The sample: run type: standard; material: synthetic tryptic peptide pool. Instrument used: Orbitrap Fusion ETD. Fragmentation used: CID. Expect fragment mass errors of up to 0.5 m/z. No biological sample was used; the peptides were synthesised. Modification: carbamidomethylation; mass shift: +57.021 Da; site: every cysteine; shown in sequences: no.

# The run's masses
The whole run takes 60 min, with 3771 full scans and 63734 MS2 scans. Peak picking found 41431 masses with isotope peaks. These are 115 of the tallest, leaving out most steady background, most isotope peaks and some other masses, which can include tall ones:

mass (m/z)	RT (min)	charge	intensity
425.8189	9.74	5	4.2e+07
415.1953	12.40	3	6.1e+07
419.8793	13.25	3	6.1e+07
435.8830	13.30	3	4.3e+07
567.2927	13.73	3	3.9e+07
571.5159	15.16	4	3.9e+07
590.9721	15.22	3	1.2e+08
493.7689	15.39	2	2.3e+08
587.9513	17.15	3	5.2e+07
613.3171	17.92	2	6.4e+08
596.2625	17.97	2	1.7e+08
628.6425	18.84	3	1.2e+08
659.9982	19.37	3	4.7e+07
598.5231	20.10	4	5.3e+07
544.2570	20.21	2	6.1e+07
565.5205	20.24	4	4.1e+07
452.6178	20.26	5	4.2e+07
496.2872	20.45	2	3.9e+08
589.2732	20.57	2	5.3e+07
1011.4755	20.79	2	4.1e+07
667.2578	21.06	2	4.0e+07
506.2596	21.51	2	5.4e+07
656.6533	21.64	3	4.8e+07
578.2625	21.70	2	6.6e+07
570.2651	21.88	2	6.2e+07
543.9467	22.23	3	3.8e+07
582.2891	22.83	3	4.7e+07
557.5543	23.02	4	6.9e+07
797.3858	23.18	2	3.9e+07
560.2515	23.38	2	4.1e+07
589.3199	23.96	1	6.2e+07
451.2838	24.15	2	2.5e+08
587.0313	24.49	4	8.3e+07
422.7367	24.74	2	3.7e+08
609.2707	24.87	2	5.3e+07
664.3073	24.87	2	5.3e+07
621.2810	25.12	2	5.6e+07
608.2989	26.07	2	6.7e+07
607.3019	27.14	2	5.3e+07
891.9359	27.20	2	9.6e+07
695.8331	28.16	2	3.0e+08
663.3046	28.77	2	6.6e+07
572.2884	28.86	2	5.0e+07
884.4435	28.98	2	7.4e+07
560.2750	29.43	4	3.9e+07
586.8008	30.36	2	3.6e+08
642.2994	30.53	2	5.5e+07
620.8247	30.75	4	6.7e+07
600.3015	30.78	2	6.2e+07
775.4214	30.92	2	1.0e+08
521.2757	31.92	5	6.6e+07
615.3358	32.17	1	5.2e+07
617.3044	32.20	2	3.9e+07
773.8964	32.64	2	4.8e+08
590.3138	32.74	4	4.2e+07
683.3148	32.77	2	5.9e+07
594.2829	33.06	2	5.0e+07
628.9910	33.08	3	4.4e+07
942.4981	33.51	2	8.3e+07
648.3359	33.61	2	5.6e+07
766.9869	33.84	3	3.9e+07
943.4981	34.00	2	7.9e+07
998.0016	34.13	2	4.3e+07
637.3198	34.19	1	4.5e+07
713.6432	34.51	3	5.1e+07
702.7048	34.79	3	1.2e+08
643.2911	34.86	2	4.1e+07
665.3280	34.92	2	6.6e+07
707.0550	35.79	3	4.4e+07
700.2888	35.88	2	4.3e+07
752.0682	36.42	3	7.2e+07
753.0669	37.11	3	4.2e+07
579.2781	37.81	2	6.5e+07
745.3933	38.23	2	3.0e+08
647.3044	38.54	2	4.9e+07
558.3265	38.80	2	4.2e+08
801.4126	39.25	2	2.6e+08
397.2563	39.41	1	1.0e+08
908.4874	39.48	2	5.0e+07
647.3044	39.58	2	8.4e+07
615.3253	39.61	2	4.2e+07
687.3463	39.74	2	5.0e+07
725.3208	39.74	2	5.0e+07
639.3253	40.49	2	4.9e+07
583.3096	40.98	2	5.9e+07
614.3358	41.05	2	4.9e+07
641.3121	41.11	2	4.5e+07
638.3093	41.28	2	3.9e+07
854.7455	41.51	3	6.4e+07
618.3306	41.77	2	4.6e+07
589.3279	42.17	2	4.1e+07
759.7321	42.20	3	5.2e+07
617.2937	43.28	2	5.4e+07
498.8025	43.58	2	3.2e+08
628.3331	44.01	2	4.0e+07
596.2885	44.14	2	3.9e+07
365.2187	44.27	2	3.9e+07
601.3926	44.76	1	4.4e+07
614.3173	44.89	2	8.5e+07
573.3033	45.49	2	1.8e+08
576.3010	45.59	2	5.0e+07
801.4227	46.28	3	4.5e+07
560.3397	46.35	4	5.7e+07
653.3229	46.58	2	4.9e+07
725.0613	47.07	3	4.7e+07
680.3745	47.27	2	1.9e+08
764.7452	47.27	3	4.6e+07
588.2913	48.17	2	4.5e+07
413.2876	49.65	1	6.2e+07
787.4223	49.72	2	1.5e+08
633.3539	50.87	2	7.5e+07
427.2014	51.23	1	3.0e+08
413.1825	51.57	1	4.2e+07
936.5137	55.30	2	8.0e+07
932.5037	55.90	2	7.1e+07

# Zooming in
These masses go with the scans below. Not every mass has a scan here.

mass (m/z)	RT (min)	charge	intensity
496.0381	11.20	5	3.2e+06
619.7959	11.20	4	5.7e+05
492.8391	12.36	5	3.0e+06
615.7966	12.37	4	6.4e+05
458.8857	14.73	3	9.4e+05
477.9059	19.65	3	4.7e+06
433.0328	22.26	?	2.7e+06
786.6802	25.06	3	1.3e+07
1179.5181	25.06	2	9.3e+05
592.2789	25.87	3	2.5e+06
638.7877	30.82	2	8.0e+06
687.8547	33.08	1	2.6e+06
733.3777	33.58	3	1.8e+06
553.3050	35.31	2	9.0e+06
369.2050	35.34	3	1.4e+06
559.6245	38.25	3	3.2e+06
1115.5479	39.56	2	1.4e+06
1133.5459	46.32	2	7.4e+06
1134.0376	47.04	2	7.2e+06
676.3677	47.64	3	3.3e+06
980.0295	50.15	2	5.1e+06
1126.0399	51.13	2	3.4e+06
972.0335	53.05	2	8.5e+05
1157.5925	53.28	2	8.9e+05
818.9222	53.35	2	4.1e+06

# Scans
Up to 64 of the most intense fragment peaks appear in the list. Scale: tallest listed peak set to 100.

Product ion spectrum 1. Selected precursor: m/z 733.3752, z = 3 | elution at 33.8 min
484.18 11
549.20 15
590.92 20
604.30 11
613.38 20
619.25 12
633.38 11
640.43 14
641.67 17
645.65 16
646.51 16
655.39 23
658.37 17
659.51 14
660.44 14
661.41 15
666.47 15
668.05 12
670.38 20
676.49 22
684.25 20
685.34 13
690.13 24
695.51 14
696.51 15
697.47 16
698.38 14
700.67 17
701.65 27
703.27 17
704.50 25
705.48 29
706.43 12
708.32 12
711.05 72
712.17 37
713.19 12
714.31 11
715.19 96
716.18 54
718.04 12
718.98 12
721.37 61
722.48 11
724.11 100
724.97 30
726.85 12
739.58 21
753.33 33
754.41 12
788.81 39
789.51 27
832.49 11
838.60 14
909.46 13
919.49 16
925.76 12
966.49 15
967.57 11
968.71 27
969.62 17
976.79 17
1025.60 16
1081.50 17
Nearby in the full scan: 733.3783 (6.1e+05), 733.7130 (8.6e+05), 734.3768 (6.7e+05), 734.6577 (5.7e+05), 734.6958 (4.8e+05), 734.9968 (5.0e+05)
Peak annotations: 604.30 is b6-18, 711.05 is y13^2+, 721.37 is b7, 722.48 is b7 isotope, 739.58 is y14^2+, 788.81 is y15^2+, 838.60 is y16^2+, 909.46 is y8, 925.76 is y18^2+
Matches:
1) FNSSSVVGPPETSLHTVVQGR (prob. 90%)

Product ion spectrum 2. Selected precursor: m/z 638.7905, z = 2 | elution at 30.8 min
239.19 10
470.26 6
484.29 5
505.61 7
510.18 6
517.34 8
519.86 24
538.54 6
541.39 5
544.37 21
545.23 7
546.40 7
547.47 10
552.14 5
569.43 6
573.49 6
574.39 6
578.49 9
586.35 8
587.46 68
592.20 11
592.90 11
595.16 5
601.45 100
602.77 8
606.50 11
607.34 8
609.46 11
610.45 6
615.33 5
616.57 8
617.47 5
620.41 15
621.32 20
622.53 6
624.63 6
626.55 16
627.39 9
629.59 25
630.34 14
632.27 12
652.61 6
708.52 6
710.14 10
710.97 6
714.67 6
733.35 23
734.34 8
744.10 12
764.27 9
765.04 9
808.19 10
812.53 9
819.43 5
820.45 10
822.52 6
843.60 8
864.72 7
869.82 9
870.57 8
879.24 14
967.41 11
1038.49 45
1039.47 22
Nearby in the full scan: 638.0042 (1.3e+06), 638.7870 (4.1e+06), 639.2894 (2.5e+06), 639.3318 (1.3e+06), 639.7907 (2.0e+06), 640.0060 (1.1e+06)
Peak annotations: 239.19 is y2, 519.86 is b9^2+, 544.37 is y5, 545.23 is y5 isotope, 601.45 is b10^2+, 733.35 is b6, 734.34 is b6 isotope, 764.27 is y7, 820.45 is b7, 967.41 is b8, 1038.49 is b9, 1039.47 is b9 isotope
Matches:
1) IHVYGYSM[+15.9949]AYG (prob. 99%)

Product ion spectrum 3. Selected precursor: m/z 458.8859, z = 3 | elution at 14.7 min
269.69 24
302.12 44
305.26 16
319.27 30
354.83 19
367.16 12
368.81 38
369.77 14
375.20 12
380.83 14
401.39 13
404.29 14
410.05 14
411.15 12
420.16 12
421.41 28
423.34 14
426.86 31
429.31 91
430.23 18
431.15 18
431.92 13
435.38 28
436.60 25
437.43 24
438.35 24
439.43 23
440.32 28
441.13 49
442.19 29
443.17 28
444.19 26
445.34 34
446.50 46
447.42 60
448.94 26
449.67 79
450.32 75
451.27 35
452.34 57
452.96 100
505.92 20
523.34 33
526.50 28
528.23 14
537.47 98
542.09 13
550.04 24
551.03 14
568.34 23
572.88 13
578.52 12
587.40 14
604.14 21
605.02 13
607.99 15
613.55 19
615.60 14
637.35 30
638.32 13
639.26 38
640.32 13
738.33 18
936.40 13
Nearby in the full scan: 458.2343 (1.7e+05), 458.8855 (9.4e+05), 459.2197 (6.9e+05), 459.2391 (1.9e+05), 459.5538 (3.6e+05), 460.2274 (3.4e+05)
Peak annotations: 269.69 is b4^2+, 302.12 is y3, 319.27 is b5^2+, 368.81 is b6^2+, 404.29 is b7^2+, 429.31 is b11^3+, 452.96 is parent-18^3+, 537.47 is b9^2+, 568.34 is y5, 637.35 is b5, 638.32 is b5 isotope, 639.26 is y6, 640.32 is y6 isotope, 738.33 is y7, 936.40 is b8
Matches:
1) HRDEVVAEHPDA (prob. 99%)

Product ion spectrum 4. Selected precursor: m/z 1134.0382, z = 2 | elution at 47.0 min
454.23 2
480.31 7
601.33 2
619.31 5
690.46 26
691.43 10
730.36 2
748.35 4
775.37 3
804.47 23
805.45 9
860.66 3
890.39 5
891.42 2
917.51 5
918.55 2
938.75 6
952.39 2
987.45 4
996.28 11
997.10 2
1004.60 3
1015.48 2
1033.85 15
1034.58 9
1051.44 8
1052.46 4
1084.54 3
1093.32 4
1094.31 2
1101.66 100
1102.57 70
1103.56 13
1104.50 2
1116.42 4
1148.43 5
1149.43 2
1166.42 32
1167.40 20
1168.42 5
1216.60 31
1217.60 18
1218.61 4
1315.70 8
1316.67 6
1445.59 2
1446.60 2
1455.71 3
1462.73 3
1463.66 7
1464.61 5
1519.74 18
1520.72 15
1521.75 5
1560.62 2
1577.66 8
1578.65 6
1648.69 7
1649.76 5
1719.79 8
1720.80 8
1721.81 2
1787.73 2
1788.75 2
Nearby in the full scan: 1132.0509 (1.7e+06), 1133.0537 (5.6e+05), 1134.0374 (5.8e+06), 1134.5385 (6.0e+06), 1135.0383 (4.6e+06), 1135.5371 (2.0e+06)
Peak annotations: 480.31 is y4, 601.33 is b6-18, 619.31 is b6, 690.46 is y6, 691.43 is y6 isotope, 730.36 is b7-18, 748.35 is b7, 804.47 is y7, 860.66 is y16^2+, 917.51 is y8, 918.55 is y8 isotope, 952.39 is b9, 996.28 is y19^2+, 1004.60 is y9, 1051.44 is b10, 1052.46 is b10 isotope, 1084.54 is y10-17, 1101.66 is y10, 1102.57 is y10 isotope, 1148.43 is b11-18, 1166.42 is b11, 1167.40 is b11 isotope, 1216.60 is y11, 1217.60 is y11 isotope, 1315.70 is y12, 1316.67 is y12 isotope, 1445.59 is b14-18, 1462.73 is y13, 1463.66 is b14, 1464.61 is b14 isotope, 1519.74 is y14, 1520.72 is y14 isotope, 1560.62 is b15-17, 1577.66 is b15, 1578.65 is b15 isotope, 1648.69 is y15, 1649.76 is y15 isotope, 1719.79 is y16, 1720.80 is y16 isotope, 1787.73 is b17, 1788.75 is b17 isotope
Matches:
1) FEN[+0.9840]GVAEGM[+15.9949]VDPSLNPISAFR (prob. 90%)

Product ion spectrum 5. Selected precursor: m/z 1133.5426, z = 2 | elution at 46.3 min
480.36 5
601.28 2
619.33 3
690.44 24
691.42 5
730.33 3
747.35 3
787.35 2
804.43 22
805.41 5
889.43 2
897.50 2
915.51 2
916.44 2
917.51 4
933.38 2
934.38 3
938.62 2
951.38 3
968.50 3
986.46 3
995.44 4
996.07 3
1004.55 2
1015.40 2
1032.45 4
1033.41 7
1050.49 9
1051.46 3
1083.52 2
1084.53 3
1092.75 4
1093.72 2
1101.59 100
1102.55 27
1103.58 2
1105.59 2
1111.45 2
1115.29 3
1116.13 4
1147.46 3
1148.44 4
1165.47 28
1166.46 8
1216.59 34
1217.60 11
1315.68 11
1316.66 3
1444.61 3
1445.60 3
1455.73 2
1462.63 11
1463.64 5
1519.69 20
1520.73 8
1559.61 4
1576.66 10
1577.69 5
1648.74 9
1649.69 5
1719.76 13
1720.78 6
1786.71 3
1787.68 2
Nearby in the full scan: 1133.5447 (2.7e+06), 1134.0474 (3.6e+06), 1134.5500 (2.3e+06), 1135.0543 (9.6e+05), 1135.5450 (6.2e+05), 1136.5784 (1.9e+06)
Against scan 4, the neutral mass is about 0.99 Da lighter. The peaks in common include that scan's y8, y9, y10, y11, y12, y14, y15 and y16.
Peak annotations: 480.36 is y4, 601.28 is b6-17, 690.44 is y6, 691.42 is y6 isotope, 730.33 is b7-17, 747.35 is b7, 804.43 is y7 or b8, 917.51 is y8, 933.38 is b9-18, 934.38 is b9-17, 938.62 is y18^2+, 951.38 is b9, 995.44 is y19^2+, 1004.55 is y9, 1032.45 is b10-18, 1033.41 is b10-17, 1050.49 is b10, 1051.46 is b10 isotope, 1083.52 is y10-18, 1084.53 is y10-17, 1101.59 is y10, 1102.55 is y10 isotope, 1147.46 is b11-18, 1148.44 is b11-17, 1165.47 is b11, 1166.46 is b11 isotope, 1216.59 is y11, 1217.60 is y11 isotope, 1315.68 is y12, 1316.66 is y12 isotope, 1462.63 is b14 or y13, 1519.69 is y14, 1520.73 is y14 isotope, 1559.61 is b15-17, 1576.66 is b15, 1577.69 is b15 isotope, 1648.74 is y15, 1649.69 is y15 isotope, 1719.76 is y16, 1720.78 is y16 isotope, 1786.71 is b17, 1787.68 is b17 isotope
Matches:
1) FENGVAEGM[+15.9949]VDPSLNPISAFR (prob. 99%)

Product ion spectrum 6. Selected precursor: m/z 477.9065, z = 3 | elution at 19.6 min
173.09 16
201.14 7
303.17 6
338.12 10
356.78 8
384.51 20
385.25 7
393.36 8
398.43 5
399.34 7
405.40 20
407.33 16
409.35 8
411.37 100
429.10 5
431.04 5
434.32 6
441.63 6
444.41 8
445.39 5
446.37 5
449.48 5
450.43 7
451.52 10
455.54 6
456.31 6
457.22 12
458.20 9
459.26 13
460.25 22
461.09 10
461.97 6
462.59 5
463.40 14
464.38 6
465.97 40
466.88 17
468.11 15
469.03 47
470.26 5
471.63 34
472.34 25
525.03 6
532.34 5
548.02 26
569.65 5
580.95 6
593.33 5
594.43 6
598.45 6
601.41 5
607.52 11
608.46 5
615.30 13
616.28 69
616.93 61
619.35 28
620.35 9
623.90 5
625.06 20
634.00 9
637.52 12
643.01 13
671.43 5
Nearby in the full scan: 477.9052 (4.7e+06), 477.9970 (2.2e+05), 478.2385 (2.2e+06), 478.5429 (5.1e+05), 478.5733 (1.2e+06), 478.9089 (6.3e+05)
Peak annotations: 173.09 is a2, 201.14 is b2, 303.17 is y2, 338.12 is b3, 356.78 is b6^2+, 407.33 is b7^2+, 409.35 is y7^2+, 411.37 is y10^3+, 465.97 is y8^2+, 532.34 is y4, 548.02 is y9^2+, 615.30 is b5, 616.28 is y10^2+, 619.35 is y5, 620.35 is y5 isotope, 625.06 is b11-18^2+, 634.00 is b11^2+
Matches:
1) TVHYNPTSTKHF (prob. 99%)

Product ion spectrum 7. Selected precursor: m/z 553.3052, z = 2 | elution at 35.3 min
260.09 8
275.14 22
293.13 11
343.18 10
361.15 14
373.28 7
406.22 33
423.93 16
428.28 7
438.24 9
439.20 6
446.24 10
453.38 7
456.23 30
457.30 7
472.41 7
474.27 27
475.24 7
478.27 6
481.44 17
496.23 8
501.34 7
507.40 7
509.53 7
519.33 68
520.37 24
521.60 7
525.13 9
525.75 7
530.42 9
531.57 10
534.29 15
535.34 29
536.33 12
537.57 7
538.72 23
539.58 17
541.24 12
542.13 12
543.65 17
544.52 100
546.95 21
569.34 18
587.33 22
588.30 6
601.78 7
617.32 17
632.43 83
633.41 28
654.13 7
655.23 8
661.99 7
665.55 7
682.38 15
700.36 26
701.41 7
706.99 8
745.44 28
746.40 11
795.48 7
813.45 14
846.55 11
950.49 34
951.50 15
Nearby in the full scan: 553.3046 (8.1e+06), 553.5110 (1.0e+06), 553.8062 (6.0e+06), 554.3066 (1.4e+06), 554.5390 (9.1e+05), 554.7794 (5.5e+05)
Peak annotations: 260.09 is b3, 275.14 is y2-18, 293.13 is y2, 343.18 is b4-18, 361.15 is b4, 373.28 is y6^2+, 406.22 is y3, 423.93 is y7^2+, 446.24 is a5, 456.23 is b5-18, 457.30 is b5-18 isotope, 474.27 is b5, 475.24 is b5 isotope, 481.44 is y8^2+, 501.34 is y4-18, 519.33 is y4, 520.37 is y4 isotope, 544.52 is parent-18^2+, 569.34 is b6-18, 587.33 is b6, 588.30 is b6 isotope, 632.43 is y5, 633.41 is y5 isotope, 682.38 is b7-18, 700.36 is b7, 701.41 is b7 isotope, 745.44 is y6, 746.40 is y6 isotope, 795.48 is b8-18, 813.45 is b8, 846.55 is y7, 950.49 is b9, 951.50 is b9 isotope
Matches:
1) SGDTLLLLHH (prob. 99%)

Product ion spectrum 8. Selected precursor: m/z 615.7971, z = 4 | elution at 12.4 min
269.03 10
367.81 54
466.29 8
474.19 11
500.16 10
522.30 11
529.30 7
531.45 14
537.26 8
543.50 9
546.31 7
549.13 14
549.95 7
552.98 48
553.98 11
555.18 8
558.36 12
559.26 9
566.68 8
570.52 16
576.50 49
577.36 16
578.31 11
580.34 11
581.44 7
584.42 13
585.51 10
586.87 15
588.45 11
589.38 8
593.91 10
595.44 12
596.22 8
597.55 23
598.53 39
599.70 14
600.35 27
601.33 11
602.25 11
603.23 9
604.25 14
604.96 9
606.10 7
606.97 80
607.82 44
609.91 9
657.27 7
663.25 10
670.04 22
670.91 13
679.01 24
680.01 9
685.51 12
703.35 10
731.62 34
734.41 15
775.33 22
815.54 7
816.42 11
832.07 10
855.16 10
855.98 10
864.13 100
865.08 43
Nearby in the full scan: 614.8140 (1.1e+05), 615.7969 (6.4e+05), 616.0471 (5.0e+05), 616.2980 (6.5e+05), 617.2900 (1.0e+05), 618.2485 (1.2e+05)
Peak annotations: 269.03 is b2, 367.81 is b6^2+, 474.19 is y5, 546.31 is y10^2+, 552.98 is b10^2+, 576.50 is y16^3+, 679.01 is y12^2+, 685.51 is b12^2+, 703.35 is y7, 731.62 is y20^3+, 734.41 is b6, 815.54 is y15^2+, 816.42 is y8, 864.13 is y16^2+
Matches:
1) HMVTHKPGTDQHQM[+15.9949]LTQGAGNR (prob. 98%)

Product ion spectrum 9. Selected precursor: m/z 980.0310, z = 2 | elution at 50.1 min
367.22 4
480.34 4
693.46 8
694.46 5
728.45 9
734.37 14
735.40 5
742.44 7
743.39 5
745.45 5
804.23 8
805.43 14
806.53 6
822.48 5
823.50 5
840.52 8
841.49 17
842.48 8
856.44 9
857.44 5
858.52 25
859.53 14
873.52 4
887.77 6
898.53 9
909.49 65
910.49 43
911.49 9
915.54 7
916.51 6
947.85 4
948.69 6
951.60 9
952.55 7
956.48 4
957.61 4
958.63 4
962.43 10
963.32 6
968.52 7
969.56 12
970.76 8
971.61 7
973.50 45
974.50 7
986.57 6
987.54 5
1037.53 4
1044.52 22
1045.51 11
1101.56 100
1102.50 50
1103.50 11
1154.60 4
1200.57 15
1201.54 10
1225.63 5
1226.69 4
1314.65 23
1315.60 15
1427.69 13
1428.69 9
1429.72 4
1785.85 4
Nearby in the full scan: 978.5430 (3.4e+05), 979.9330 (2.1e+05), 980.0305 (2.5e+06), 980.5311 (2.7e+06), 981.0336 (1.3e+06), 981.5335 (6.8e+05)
Peak annotations: 734.37 is y7, 735.40 is y7 isotope, 742.44 is b7-17, 805.43 is y8, 840.52 is b8-18, 841.49 is b8-17, 842.48 is b8-17 isotope, 858.52 is b8, 859.53 is b8 isotope, 898.53 is b9-17, 915.54 is b9, 956.48 is y10-17, 968.52 is b10-18, 969.56 is b10-17, 973.50 is y10, 974.50 is y10 isotope, 986.57 is b10, 1044.52 is y11, 1045.51 is y11 isotope, 1101.56 is y12, 1102.50 is y12 isotope, 1154.60 is b12, 1200.57 is y13, 1201.54 is y13 isotope, 1225.63 is b13, 1226.69 is b13 isotope, 1314.65 is y14, 1315.60 is y14 isotope, 1427.69 is y15, 1428.69 is y15 isotope, 1429.72 is b15
Matches:
1) FSLAILNVGAPAAGM[+15.9949]NAAVR (prob. 99%)

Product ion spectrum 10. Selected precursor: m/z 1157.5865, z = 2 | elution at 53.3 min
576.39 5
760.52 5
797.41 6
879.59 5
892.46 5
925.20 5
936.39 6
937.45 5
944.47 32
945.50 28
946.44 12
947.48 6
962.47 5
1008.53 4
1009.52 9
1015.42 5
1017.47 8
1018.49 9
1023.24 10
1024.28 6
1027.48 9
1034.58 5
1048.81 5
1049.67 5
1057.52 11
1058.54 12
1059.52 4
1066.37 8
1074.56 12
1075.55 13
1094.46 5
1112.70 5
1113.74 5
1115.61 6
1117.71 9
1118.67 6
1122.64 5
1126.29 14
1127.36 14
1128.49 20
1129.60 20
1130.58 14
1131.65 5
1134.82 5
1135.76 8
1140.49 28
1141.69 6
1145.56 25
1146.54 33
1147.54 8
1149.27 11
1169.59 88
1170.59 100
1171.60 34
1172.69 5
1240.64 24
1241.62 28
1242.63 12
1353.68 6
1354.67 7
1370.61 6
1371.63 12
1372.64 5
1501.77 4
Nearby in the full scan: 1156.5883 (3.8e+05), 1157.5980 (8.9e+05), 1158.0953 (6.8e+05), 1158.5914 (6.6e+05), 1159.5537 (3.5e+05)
Peak annotations: 760.52 is y7, 797.41 is b6-17, 879.59 is y17^2+, 944.47 is y9, 1057.52 is b8-17, 1074.56 is b8, 1128.49 is b9-17, 1145.56 is b9, 1169.59 is y12, 1240.64 is y13, 1242.63 is b10, 1370.61 is b12
Matches:
1) QEIWQEFLAPGAPSAINLDSK (prob. 90%)

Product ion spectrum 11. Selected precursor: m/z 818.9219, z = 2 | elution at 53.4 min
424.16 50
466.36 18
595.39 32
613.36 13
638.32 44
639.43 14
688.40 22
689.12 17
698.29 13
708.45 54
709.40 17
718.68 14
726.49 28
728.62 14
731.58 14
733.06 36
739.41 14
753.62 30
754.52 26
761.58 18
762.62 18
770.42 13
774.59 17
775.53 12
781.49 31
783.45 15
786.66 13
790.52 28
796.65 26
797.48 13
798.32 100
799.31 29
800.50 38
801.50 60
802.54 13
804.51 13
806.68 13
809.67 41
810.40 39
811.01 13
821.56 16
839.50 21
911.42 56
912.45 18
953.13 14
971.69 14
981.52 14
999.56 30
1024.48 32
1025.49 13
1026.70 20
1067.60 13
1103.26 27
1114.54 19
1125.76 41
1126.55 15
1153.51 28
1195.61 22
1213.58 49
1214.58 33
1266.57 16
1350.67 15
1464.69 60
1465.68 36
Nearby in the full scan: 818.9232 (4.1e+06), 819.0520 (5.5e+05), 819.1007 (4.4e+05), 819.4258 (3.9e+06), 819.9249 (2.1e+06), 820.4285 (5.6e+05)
Peak annotations: 424.16 is y4, 466.36 is b5-18, 595.39 is b6-18, 613.36 is b6, 638.32 is y6, 639.43 is y6 isotope, 708.45 is b7-18, 709.40 is b7-18 isotope, 726.49 is b7, 733.06 is b13^2+, 781.49 is b14^2+, 798.32 is y7, 799.31 is y7 isotope, 809.67 is parent-18^2+, 821.56 is b8-18, 839.50 is b8, 911.42 is y8, 912.45 is y8 isotope, 981.52 is b9-18, 999.56 is b9, 1024.48 is y9, 1025.49 is y9 isotope, 1114.54 is b10, 1153.51 is y10, 1195.61 is b11-18, 1213.58 is b11, 1214.58 is b11 isotope, 1266.57 is y11, 1350.67 is b12, 1464.69 is b13, 1465.68 is b13 isotope
Matches:
1) SIAVLELICDVHNPG (prob. 99%)

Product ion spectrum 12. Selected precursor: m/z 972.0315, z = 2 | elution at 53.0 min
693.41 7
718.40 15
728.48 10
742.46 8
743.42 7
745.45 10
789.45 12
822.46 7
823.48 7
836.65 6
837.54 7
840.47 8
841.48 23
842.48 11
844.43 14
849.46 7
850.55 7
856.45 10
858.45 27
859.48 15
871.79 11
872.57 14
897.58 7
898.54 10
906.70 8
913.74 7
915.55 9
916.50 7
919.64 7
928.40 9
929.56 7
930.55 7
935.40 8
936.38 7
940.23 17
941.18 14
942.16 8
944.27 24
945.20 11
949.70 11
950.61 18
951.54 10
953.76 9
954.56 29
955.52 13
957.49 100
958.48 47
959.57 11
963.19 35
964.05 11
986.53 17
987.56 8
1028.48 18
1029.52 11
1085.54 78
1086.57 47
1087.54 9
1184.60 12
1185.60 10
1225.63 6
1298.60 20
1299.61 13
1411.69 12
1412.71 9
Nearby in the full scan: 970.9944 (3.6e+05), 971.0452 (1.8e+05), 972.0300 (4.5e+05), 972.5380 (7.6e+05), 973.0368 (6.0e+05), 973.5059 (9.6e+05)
Relative to scan 9, the neutral mass is about 16.00 Da lighter. The peaks in common include scan 9's b8, b9, b10 and b13. Shifted by that mass: that scan's y7 to 718.40, y8 to 789.45, y10 to 957.49, y11 to 1028.48, y12 to 1085.54.
Peak annotations: 718.40 is y7, 742.46 is b7-17, 789.45 is y8, 840.47 is b8-18, 841.48 is b8-17, 842.48 is b8-17 isotope, 858.45 is b8, 859.48 is b8 isotope, 897.58 is b9-18, 898.54 is b9-17 or y19^2+, 915.55 is b9, 957.49 is y10, 958.48 is y10 isotope, 963.19 is parent-18^2+, 986.53 is b10, 987.56 is b10 isotope, 1028.48 is y11, 1029.52 is y11 isotope, 1085.54 is y12, 1086.57 is y12 isotope, 1184.60 is y13, 1185.60 is y13 isotope, 1225.63 is b13, 1298.60 is y14, 1299.61 is y14 isotope, 1411.69 is y15, 1412.71 is y15 isotope
Matches:
1) FSLAILNVGAPAAGMNAAVR (prob. 90%)

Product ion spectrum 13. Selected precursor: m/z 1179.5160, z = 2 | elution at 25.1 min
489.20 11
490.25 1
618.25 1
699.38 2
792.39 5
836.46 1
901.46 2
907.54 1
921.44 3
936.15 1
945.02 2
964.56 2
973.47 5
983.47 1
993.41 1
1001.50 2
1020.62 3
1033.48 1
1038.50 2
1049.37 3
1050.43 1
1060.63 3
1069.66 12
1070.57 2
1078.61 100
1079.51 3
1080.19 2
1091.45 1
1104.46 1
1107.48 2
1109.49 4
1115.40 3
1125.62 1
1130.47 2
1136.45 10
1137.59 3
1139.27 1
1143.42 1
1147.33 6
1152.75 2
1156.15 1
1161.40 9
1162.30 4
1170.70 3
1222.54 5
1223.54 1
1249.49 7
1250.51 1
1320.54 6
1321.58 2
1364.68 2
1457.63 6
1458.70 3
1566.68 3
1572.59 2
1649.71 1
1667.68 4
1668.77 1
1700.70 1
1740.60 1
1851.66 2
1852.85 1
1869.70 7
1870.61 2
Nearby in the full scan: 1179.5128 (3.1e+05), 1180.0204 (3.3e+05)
Peak annotations: 489.20 is y4, 490.25 is y4 isotope, 618.25 is y5, 792.39 is y7, 921.44 is y8, 973.47 is y18^2+, 1038.50 is b10, 1049.37 is y9, 1050.43 is y9 isotope, 1069.66 is y20-18^2+, 1078.61 is y20^2+, 1109.49 is b11, 1136.45 is y10, 1137.59 is y10 isotope, 1170.70 is parent-18^2+, 1222.54 is b12, 1223.54 is b12 isotope, 1249.49 is y11, 1250.51 is y11 isotope, 1320.54 is y12, 1321.58 is y12 isotope, 1457.63 is y13, 1458.70 is y13 isotope, 1566.68 is b15, 1851.66 is b18-18, 1869.70 is b18, 1870.61 is b18 isotope
Matches:
1) SDPLGSTQDHALSQESSEPGCR (prob. 99%)

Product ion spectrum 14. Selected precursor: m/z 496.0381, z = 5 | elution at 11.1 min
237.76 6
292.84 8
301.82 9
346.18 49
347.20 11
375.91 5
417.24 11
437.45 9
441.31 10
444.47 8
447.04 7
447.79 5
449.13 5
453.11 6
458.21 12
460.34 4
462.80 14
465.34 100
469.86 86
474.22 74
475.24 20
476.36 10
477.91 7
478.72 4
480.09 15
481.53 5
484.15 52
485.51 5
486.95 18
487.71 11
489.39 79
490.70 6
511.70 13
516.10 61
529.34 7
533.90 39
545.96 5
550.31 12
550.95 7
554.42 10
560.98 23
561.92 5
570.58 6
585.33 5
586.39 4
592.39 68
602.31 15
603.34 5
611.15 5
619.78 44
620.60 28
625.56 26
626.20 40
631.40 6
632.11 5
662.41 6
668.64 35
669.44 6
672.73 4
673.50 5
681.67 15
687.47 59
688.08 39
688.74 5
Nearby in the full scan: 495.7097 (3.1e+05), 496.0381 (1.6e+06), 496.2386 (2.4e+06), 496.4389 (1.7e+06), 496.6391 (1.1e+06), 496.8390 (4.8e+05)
Peak annotations: 301.82 is y6^2+, 346.18 is y3, 417.24 is y4, 462.80 is b12^3+, 474.22 is y5, 475.24 is y5 isotope, 554.42 is b14^3+, 560.98 is b10^2+, 602.31 is y6, 603.34 is y6 isotope, 668.64 is b17^3+, 687.47 is b18^3+
Matches:
1) HM[+15.9949]VTHKPGTDQHQM[+15.9949]LTQGAGNR (prob. 95%)

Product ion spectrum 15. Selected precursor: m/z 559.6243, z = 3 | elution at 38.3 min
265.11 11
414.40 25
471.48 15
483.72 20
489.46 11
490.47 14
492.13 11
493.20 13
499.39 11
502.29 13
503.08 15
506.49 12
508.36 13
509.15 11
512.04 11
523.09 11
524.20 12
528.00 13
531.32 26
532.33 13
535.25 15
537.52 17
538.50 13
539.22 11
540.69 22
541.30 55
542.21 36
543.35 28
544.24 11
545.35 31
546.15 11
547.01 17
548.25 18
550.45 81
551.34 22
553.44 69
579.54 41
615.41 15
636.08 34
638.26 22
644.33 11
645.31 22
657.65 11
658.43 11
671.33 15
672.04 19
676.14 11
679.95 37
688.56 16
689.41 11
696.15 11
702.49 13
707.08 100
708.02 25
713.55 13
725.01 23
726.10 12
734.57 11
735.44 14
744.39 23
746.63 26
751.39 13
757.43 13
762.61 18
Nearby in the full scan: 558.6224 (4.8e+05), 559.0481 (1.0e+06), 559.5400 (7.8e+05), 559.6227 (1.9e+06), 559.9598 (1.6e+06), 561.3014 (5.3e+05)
Peak annotations: 265.11 is b2, 414.40 is y7^2+, 579.54 is y10^2+, 636.08 is y11^2+, 671.33 is y12^2+, 707.08 is y13^2+, 757.43 is y14^2+
Matches:
1) YTAAICGLPVHATFR (prob. 99%)

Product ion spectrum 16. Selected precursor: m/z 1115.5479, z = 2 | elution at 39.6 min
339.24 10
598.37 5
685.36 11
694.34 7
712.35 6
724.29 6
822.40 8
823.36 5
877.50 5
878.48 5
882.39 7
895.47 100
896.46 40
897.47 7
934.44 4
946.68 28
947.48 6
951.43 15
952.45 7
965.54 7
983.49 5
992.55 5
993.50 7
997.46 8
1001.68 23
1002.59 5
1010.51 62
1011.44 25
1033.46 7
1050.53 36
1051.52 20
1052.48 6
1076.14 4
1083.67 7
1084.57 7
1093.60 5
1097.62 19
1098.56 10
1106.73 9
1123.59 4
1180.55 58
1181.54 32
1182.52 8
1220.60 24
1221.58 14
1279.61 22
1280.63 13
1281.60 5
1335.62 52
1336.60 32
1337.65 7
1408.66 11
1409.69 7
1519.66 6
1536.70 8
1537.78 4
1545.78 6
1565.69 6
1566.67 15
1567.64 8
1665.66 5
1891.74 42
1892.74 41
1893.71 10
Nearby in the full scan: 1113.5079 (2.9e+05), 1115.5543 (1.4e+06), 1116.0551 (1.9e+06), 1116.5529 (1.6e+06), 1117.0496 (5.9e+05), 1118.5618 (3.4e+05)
Peak annotations: 339.24 is b3, 598.37 is y5, 685.36 is y6, 694.34 is b6, 822.40 is b7, 823.36 is b7 isotope, 877.50 is y8-18, 878.48 is y8-17, 895.47 is y8, 896.46 is y8 isotope, 934.44 is b8-17, 946.68 is y17^2+, 951.43 is b8, 952.45 is b8 isotope, 992.55 is y9-18, 993.50 is y9-17, 1001.68 is y18-18^2+, 1010.51 is y9, 1011.44 is y9 isotope, 1033.46 is b9-17, 1050.53 is b9, 1051.52 is b9 isotope, 1106.73 is parent-18^2+, 1123.59 is y10, 1180.55 is y11, 1181.54 is y11 isotope, 1220.60 is b11, 1221.58 is b11 isotope, 1279.61 is y12, 1280.63 is y12 isotope, 1335.62 is b12, 1336.60 is b12 isotope, 1408.66 is y13, 1409.69 is y13 isotope, 1519.66 is y14-17, 1536.70 is y14, 1537.78 is y14 isotope, 1545.78 is b14, 1665.66 is y15, 1891.74 is y17, 1892.74 is y17 isotope
Matches:
1) PLQPEEQEVGIDPLSSYSNK (prob. 99%)

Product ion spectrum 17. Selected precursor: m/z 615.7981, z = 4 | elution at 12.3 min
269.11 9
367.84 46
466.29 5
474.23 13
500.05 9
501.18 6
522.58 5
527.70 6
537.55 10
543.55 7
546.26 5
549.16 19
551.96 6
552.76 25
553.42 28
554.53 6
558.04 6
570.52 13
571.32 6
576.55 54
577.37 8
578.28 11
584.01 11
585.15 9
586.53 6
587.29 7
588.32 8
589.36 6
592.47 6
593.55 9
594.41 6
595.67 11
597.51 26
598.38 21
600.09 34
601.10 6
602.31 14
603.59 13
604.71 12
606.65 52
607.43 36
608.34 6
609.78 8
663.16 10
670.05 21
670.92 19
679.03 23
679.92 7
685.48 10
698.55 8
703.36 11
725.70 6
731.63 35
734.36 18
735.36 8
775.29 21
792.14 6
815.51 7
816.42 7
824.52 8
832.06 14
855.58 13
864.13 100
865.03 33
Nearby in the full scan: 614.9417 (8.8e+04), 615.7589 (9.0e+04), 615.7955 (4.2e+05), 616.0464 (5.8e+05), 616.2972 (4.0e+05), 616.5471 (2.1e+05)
Same precursor as scan 8 and at about the same time. Shared peaks include scan 8's y5, y7, y10^2+, y12^2+, y15^2+, y16^2+, y16^3+ and y20^3+.
Peak annotations: 269.11 is b2, 367.84 is b6^2+, 474.23 is y5, 546.26 is y10^2+, 552.76 is b10^2+, 576.55 is y16^3+, 578.28 is a5, 588.32 is b5-18, 602.31 is y6, 679.03 is y12^2+, 685.48 is b12^2+, 703.36 is y7, 731.63 is y20^3+, 734.36 is b6, 735.36 is b6 isotope, 775.29 is y21^3+, 815.51 is y15^2+, 864.13 is y16^2+
Matches:
1) HMVTHKPGTDQHQM[+15.9949]LTQGAGNR (prob. 99%)

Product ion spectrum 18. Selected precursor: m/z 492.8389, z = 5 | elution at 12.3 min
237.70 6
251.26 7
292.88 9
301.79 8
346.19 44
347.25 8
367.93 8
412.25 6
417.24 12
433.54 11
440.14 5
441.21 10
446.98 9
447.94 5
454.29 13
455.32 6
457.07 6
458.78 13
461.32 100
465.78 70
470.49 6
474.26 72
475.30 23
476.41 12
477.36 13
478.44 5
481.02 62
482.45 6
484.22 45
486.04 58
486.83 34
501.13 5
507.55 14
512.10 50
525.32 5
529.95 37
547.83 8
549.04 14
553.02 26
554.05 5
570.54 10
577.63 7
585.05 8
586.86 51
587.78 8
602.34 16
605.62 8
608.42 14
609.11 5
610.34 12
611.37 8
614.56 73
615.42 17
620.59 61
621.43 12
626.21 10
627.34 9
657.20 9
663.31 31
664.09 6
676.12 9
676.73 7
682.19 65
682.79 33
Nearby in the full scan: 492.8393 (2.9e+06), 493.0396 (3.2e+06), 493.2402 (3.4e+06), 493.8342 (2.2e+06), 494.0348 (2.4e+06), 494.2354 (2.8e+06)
Same neutral mass as scan 17, in a different charge state and at about the same time. Recurring here: scan 17's b10^2+, y5 and y6.
Peak annotations: 346.19 is y3, 417.24 is y4, 474.26 is y5, 475.30 is y5 isotope, 553.02 is b10^2+, 586.86 is b15^3+, 602.34 is y6, 620.59 is b16^3+, 663.31 is b17^3+, 682.19 is b18^3+
Matches:
1) HMVTHKPGTDQHQM[+15.9949]LTQGAGNR (prob. 90%)
2) HM[+15.9949]VTHKPGTDQHQMLTQGAGNR (prob. 5%)
The peaks do not settle the modification site.

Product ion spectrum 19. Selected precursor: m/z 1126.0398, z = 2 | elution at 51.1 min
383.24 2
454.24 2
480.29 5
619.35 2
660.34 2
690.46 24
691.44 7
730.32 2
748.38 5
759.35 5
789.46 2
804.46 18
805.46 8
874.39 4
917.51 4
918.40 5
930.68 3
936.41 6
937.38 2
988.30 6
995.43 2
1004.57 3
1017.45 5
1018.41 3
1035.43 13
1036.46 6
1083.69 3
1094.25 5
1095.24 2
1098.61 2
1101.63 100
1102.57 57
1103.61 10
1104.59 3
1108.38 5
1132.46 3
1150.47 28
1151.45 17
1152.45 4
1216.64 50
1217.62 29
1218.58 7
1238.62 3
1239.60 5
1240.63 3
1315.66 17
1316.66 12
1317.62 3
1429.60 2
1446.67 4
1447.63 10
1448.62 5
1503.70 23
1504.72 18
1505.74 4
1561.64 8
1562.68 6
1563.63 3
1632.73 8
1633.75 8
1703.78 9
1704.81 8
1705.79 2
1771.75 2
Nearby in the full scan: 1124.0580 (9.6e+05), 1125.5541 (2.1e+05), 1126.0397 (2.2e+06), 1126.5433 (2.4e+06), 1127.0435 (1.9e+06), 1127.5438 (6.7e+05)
Against scan 4, this peptide measures about 16.00 Da lighter. The peaks in common include that scan's y4, y6, y7, y8, y9, y10, y11 and y12. Shifted by that mass: scan 4's b9 to 936.41, b10 to 1035.43, b11 to 1150.47, b14 to 1447.63, b15 to 1561.64.
Peak annotations: 480.29 is y4, 619.35 is b6, 690.46 is y6, 691.44 is y6 isotope, 730.32 is b7-18, 748.38 is b7, 804.46 is y7, 917.51 is y8, 918.40 is b9-18, 930.68 is y18^2+, 936.41 is b9, 937.38 is b9 isotope, 1004.57 is y9, 1017.45 is b10-18, 1035.43 is b10, 1036.46 is b10 isotope, 1083.69 is y10-18, 1101.63 is y10, 1102.57 is y10 isotope, 1132.46 is b11-18, 1150.47 is b11, 1151.45 is b11 isotope, 1216.64 is y11, 1217.62 is y11 isotope, 1315.66 is y12, 1316.66 is y12 isotope, 1429.60 is b14-18, 1446.67 is y13, 1447.63 is b14, 1448.62 is b14 isotope, 1503.70 is y14, 1504.72 is y14 isotope, 1561.64 is b15, 1562.68 is b15 isotope, 1632.73 is y15, 1633.75 is y15 isotope, 1703.78 is y16, 1704.81 is y16 isotope, 1771.75 is b17
Matches:
1) FEN[+0.9840]GVAEGMVDPSLNPISAFR (prob. 90%)

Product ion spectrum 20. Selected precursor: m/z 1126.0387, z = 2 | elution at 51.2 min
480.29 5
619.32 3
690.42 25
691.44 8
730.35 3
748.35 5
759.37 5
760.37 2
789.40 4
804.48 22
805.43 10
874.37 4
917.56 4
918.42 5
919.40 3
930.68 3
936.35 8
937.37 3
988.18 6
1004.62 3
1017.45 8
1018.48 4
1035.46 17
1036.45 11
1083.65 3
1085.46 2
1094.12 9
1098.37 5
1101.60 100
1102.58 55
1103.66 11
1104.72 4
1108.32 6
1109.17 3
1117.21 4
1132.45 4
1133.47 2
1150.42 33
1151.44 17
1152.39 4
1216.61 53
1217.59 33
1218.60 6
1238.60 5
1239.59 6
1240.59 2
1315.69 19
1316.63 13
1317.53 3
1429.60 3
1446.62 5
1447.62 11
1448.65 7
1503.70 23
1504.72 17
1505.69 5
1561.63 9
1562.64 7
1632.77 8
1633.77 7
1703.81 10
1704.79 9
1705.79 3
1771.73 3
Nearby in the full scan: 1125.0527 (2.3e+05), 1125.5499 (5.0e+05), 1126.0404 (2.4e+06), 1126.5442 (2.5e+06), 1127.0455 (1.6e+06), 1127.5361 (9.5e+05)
Same precursor as scan 19 and at about the same time. The peaks in common include scan 19's y10, y11, y12, y13, y14, y15, y16 and y18^2+.
Peak annotations: 480.29 is y4, 619.32 is b6, 690.42 is y6, 691.44 is y6 isotope, 730.35 is b7-18, 748.35 is b7, 804.48 is y7, 917.56 is y8, 918.42 is b9-18, 930.68 is y18^2+, 936.35 is b9, 937.37 is b9 isotope, 988.18 is y19^2+, 1004.62 is y9, 1017.45 is b10-18, 1035.46 is b10, 1036.45 is b10 isotope, 1083.65 is y10-18, 1101.60 is y10, 1102.58 is y10 isotope, 1117.21 is parent-18^2+, 1132.45 is b11-18, 1150.42 is b11, 1151.44 is b11 isotope, 1216.61 is y11, 1217.59 is y11 isotope, 1315.69 is y12, 1316.63 is y12 isotope, 1446.62 is y13, 1447.62 is b14, 1448.65 is b14 isotope, 1503.70 is y14, 1504.72 is y14 isotope, 1561.63 is b15, 1562.64 is b15 isotope, 1632.77 is y15, 1633.77 is y15 isotope, 1703.81 is y16, 1704.79 is y16 isotope, 1771.73 is b17
Matches:
1) FEN[+0.9840]GVAEGMVDPSLNPISAFR (prob. 90%)

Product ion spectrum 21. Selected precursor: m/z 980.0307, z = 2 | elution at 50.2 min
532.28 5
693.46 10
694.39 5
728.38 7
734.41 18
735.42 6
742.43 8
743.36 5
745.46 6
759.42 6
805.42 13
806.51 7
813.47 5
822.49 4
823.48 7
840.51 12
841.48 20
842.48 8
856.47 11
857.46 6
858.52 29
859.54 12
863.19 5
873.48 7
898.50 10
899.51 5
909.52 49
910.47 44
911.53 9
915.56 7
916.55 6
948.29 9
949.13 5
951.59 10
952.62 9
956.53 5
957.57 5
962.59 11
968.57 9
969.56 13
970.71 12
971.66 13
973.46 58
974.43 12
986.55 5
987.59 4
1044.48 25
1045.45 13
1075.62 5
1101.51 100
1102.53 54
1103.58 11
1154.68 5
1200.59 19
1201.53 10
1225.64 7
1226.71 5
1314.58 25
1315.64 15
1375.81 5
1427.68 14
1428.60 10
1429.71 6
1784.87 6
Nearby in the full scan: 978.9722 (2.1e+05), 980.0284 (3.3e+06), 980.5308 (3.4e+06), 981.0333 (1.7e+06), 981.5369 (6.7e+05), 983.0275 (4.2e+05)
The same precursor as scan 9 and at about the same time. Shared peaks include scan 9's y7, y8, y10, y11, y12, y13, y14 and y15.
Peak annotations: 532.28 is b5, 734.41 is y7, 735.42 is y7 isotope, 742.43 is b7-17, 743.36 is b7-17 isotope, 759.42 is b7, 805.42 is y8, 840.51 is b8-18, 841.48 is b8-17, 842.48 is b8-17 isotope, 858.52 is b8, 859.54 is b8 isotope, 863.19 is y18^2+, 898.50 is b9-17, 899.51 is b9-17 isotope, 915.56 is b9, 956.53 is y10-17, 968.57 is b10-18, 969.56 is b10-17, 973.46 is y10, 974.43 is y10 isotope, 986.55 is b10, 1044.48 is y11, 1045.45 is y11 isotope, 1101.51 is y12, 1102.53 is y12 isotope, 1154.68 is b12, 1200.59 is y13, 1201.53 is y13 isotope, 1225.64 is b13, 1226.71 is b13 isotope, 1314.58 is y14, 1315.64 is y14 isotope, 1427.68 is y15, 1428.60 is y15 isotope, 1429.71 is b15, 1784.87 is b19
Matches:
1) FSLAILNVGAPAAGM[+15.9949]NAAVR (prob. 99%)

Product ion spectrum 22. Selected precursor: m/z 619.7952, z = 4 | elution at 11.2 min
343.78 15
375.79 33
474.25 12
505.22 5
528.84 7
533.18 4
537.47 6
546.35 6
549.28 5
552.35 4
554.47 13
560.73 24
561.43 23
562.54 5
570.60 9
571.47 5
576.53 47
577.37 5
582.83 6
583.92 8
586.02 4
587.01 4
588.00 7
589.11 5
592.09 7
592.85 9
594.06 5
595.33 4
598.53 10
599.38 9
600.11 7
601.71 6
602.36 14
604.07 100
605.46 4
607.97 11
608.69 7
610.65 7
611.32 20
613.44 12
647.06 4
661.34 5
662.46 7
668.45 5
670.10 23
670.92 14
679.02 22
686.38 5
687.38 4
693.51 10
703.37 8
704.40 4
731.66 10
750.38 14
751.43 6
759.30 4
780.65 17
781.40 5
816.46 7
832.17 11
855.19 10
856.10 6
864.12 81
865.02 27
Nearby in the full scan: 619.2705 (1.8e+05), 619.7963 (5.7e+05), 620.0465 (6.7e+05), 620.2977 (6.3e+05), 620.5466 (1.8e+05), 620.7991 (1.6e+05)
Same neutral mass as scan 14, in a different charge state and at about the same time. Recurring here: that scan's b10^2+, b14^3+, y5 and y6.
Peak annotations: 375.79 is b6^2+, 474.25 is y5, 554.47 is b14^3+, 560.73 is b10^2+, 576.53 is y16^3+, 602.36 is y6, 679.02 is y12^2+, 693.51 is b12^2+, 703.37 is y7, 704.40 is y7 isotope, 731.66 is y20^3+, 750.38 is b6, 751.43 is b6 isotope, 780.65 is y21^3+, 816.46 is y8, 864.12 is y16^2+
Matches:
1) HM[+15.9949]VTHKPGTDQHQM[+15.9949]LTQGAGNR (prob. 98%)

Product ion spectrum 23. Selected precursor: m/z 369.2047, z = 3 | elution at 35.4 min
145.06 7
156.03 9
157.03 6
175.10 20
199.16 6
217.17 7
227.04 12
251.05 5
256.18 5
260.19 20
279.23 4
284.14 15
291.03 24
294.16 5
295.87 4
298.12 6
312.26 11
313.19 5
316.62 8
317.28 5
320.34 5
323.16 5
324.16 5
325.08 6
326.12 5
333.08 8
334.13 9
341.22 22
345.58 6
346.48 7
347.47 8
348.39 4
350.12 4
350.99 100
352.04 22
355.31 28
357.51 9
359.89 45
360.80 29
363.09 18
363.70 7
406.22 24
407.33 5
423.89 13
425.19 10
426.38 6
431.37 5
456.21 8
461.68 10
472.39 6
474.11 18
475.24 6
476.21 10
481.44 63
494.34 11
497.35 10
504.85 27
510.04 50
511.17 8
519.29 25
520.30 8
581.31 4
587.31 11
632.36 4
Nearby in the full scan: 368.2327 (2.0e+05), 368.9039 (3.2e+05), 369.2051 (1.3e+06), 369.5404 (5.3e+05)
Same neutral mass as scan 7, in a different charge state and at about the same time. Shared peaks include scan 7's b5, b6, y3, y4, y5, y7^2+ and y8^2+.
Peak annotations: 145.06 is b2, 156.03 is y1, 260.19 is b3 or y4^2+, 316.62 is y5^2+, 350.99 is b7^2+, 406.22 is y3, 423.89 is y7^2+, 474.11 is b5, 475.24 is b5 isotope, 476.21 is b9^2+, 481.44 is y8^2+, 510.04 is y9^2+, 519.29 is y4, 520.30 is y4 isotope, 587.31 is b6, 632.36 is y5
Matches:
1) SGDTLLLLHH (prob. 99%)

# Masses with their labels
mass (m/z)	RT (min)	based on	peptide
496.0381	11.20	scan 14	HM[+15.9949]VTHKPGTDQHQM[+15.9949]LTQGAGNR
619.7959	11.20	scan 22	HM[+15.9949]VTHKPGTDQHQM[+15.9949]LTQGAGNR
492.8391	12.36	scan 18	HMVTHKPGTDQHQM[+15.9949]LTQGAGNR (site uncertain)
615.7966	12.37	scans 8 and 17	HMVTHKPGTDQHQM[+15.9949]LTQGAGNR
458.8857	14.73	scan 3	HRDEVVAEHPDA
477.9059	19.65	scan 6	TVHYNPTSTKHF
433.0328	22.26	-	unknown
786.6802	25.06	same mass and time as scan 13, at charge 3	SDPLGSTQDHALSQESSEPGCR
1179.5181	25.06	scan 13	SDPLGSTQDHALSQESSEPGCR
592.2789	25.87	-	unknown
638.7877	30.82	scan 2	IHVYGYSM[+15.9949]AYG
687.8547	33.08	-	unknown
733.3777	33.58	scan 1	FNSSSVVGPPETSLHTVVQGR
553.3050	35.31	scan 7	SGDTLLLLHH
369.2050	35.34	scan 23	SGDTLLLLHH
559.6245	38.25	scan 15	YTAAICGLPVHATFR
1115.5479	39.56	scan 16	PLQPEEQEVGIDPLSSYSNK
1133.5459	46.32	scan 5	FENGVAEGM[+15.9949]VDPSLNPISAFR
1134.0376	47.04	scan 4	FEN[+0.9840]GVAEGM[+15.9949]VDPSLNPISAFR
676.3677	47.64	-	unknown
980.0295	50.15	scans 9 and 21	FSLAILNVGAPAAGM[+15.9949]NAAVR
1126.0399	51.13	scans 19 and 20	FEN[+0.9840]GVAEGMVDPSLNPISAFR
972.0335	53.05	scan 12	FSLAILNVGAPAAGMNAAVR
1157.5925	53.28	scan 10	QEIWQEFLAPGAPSAINLDSK
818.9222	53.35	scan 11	SIAVLELICDVHNPG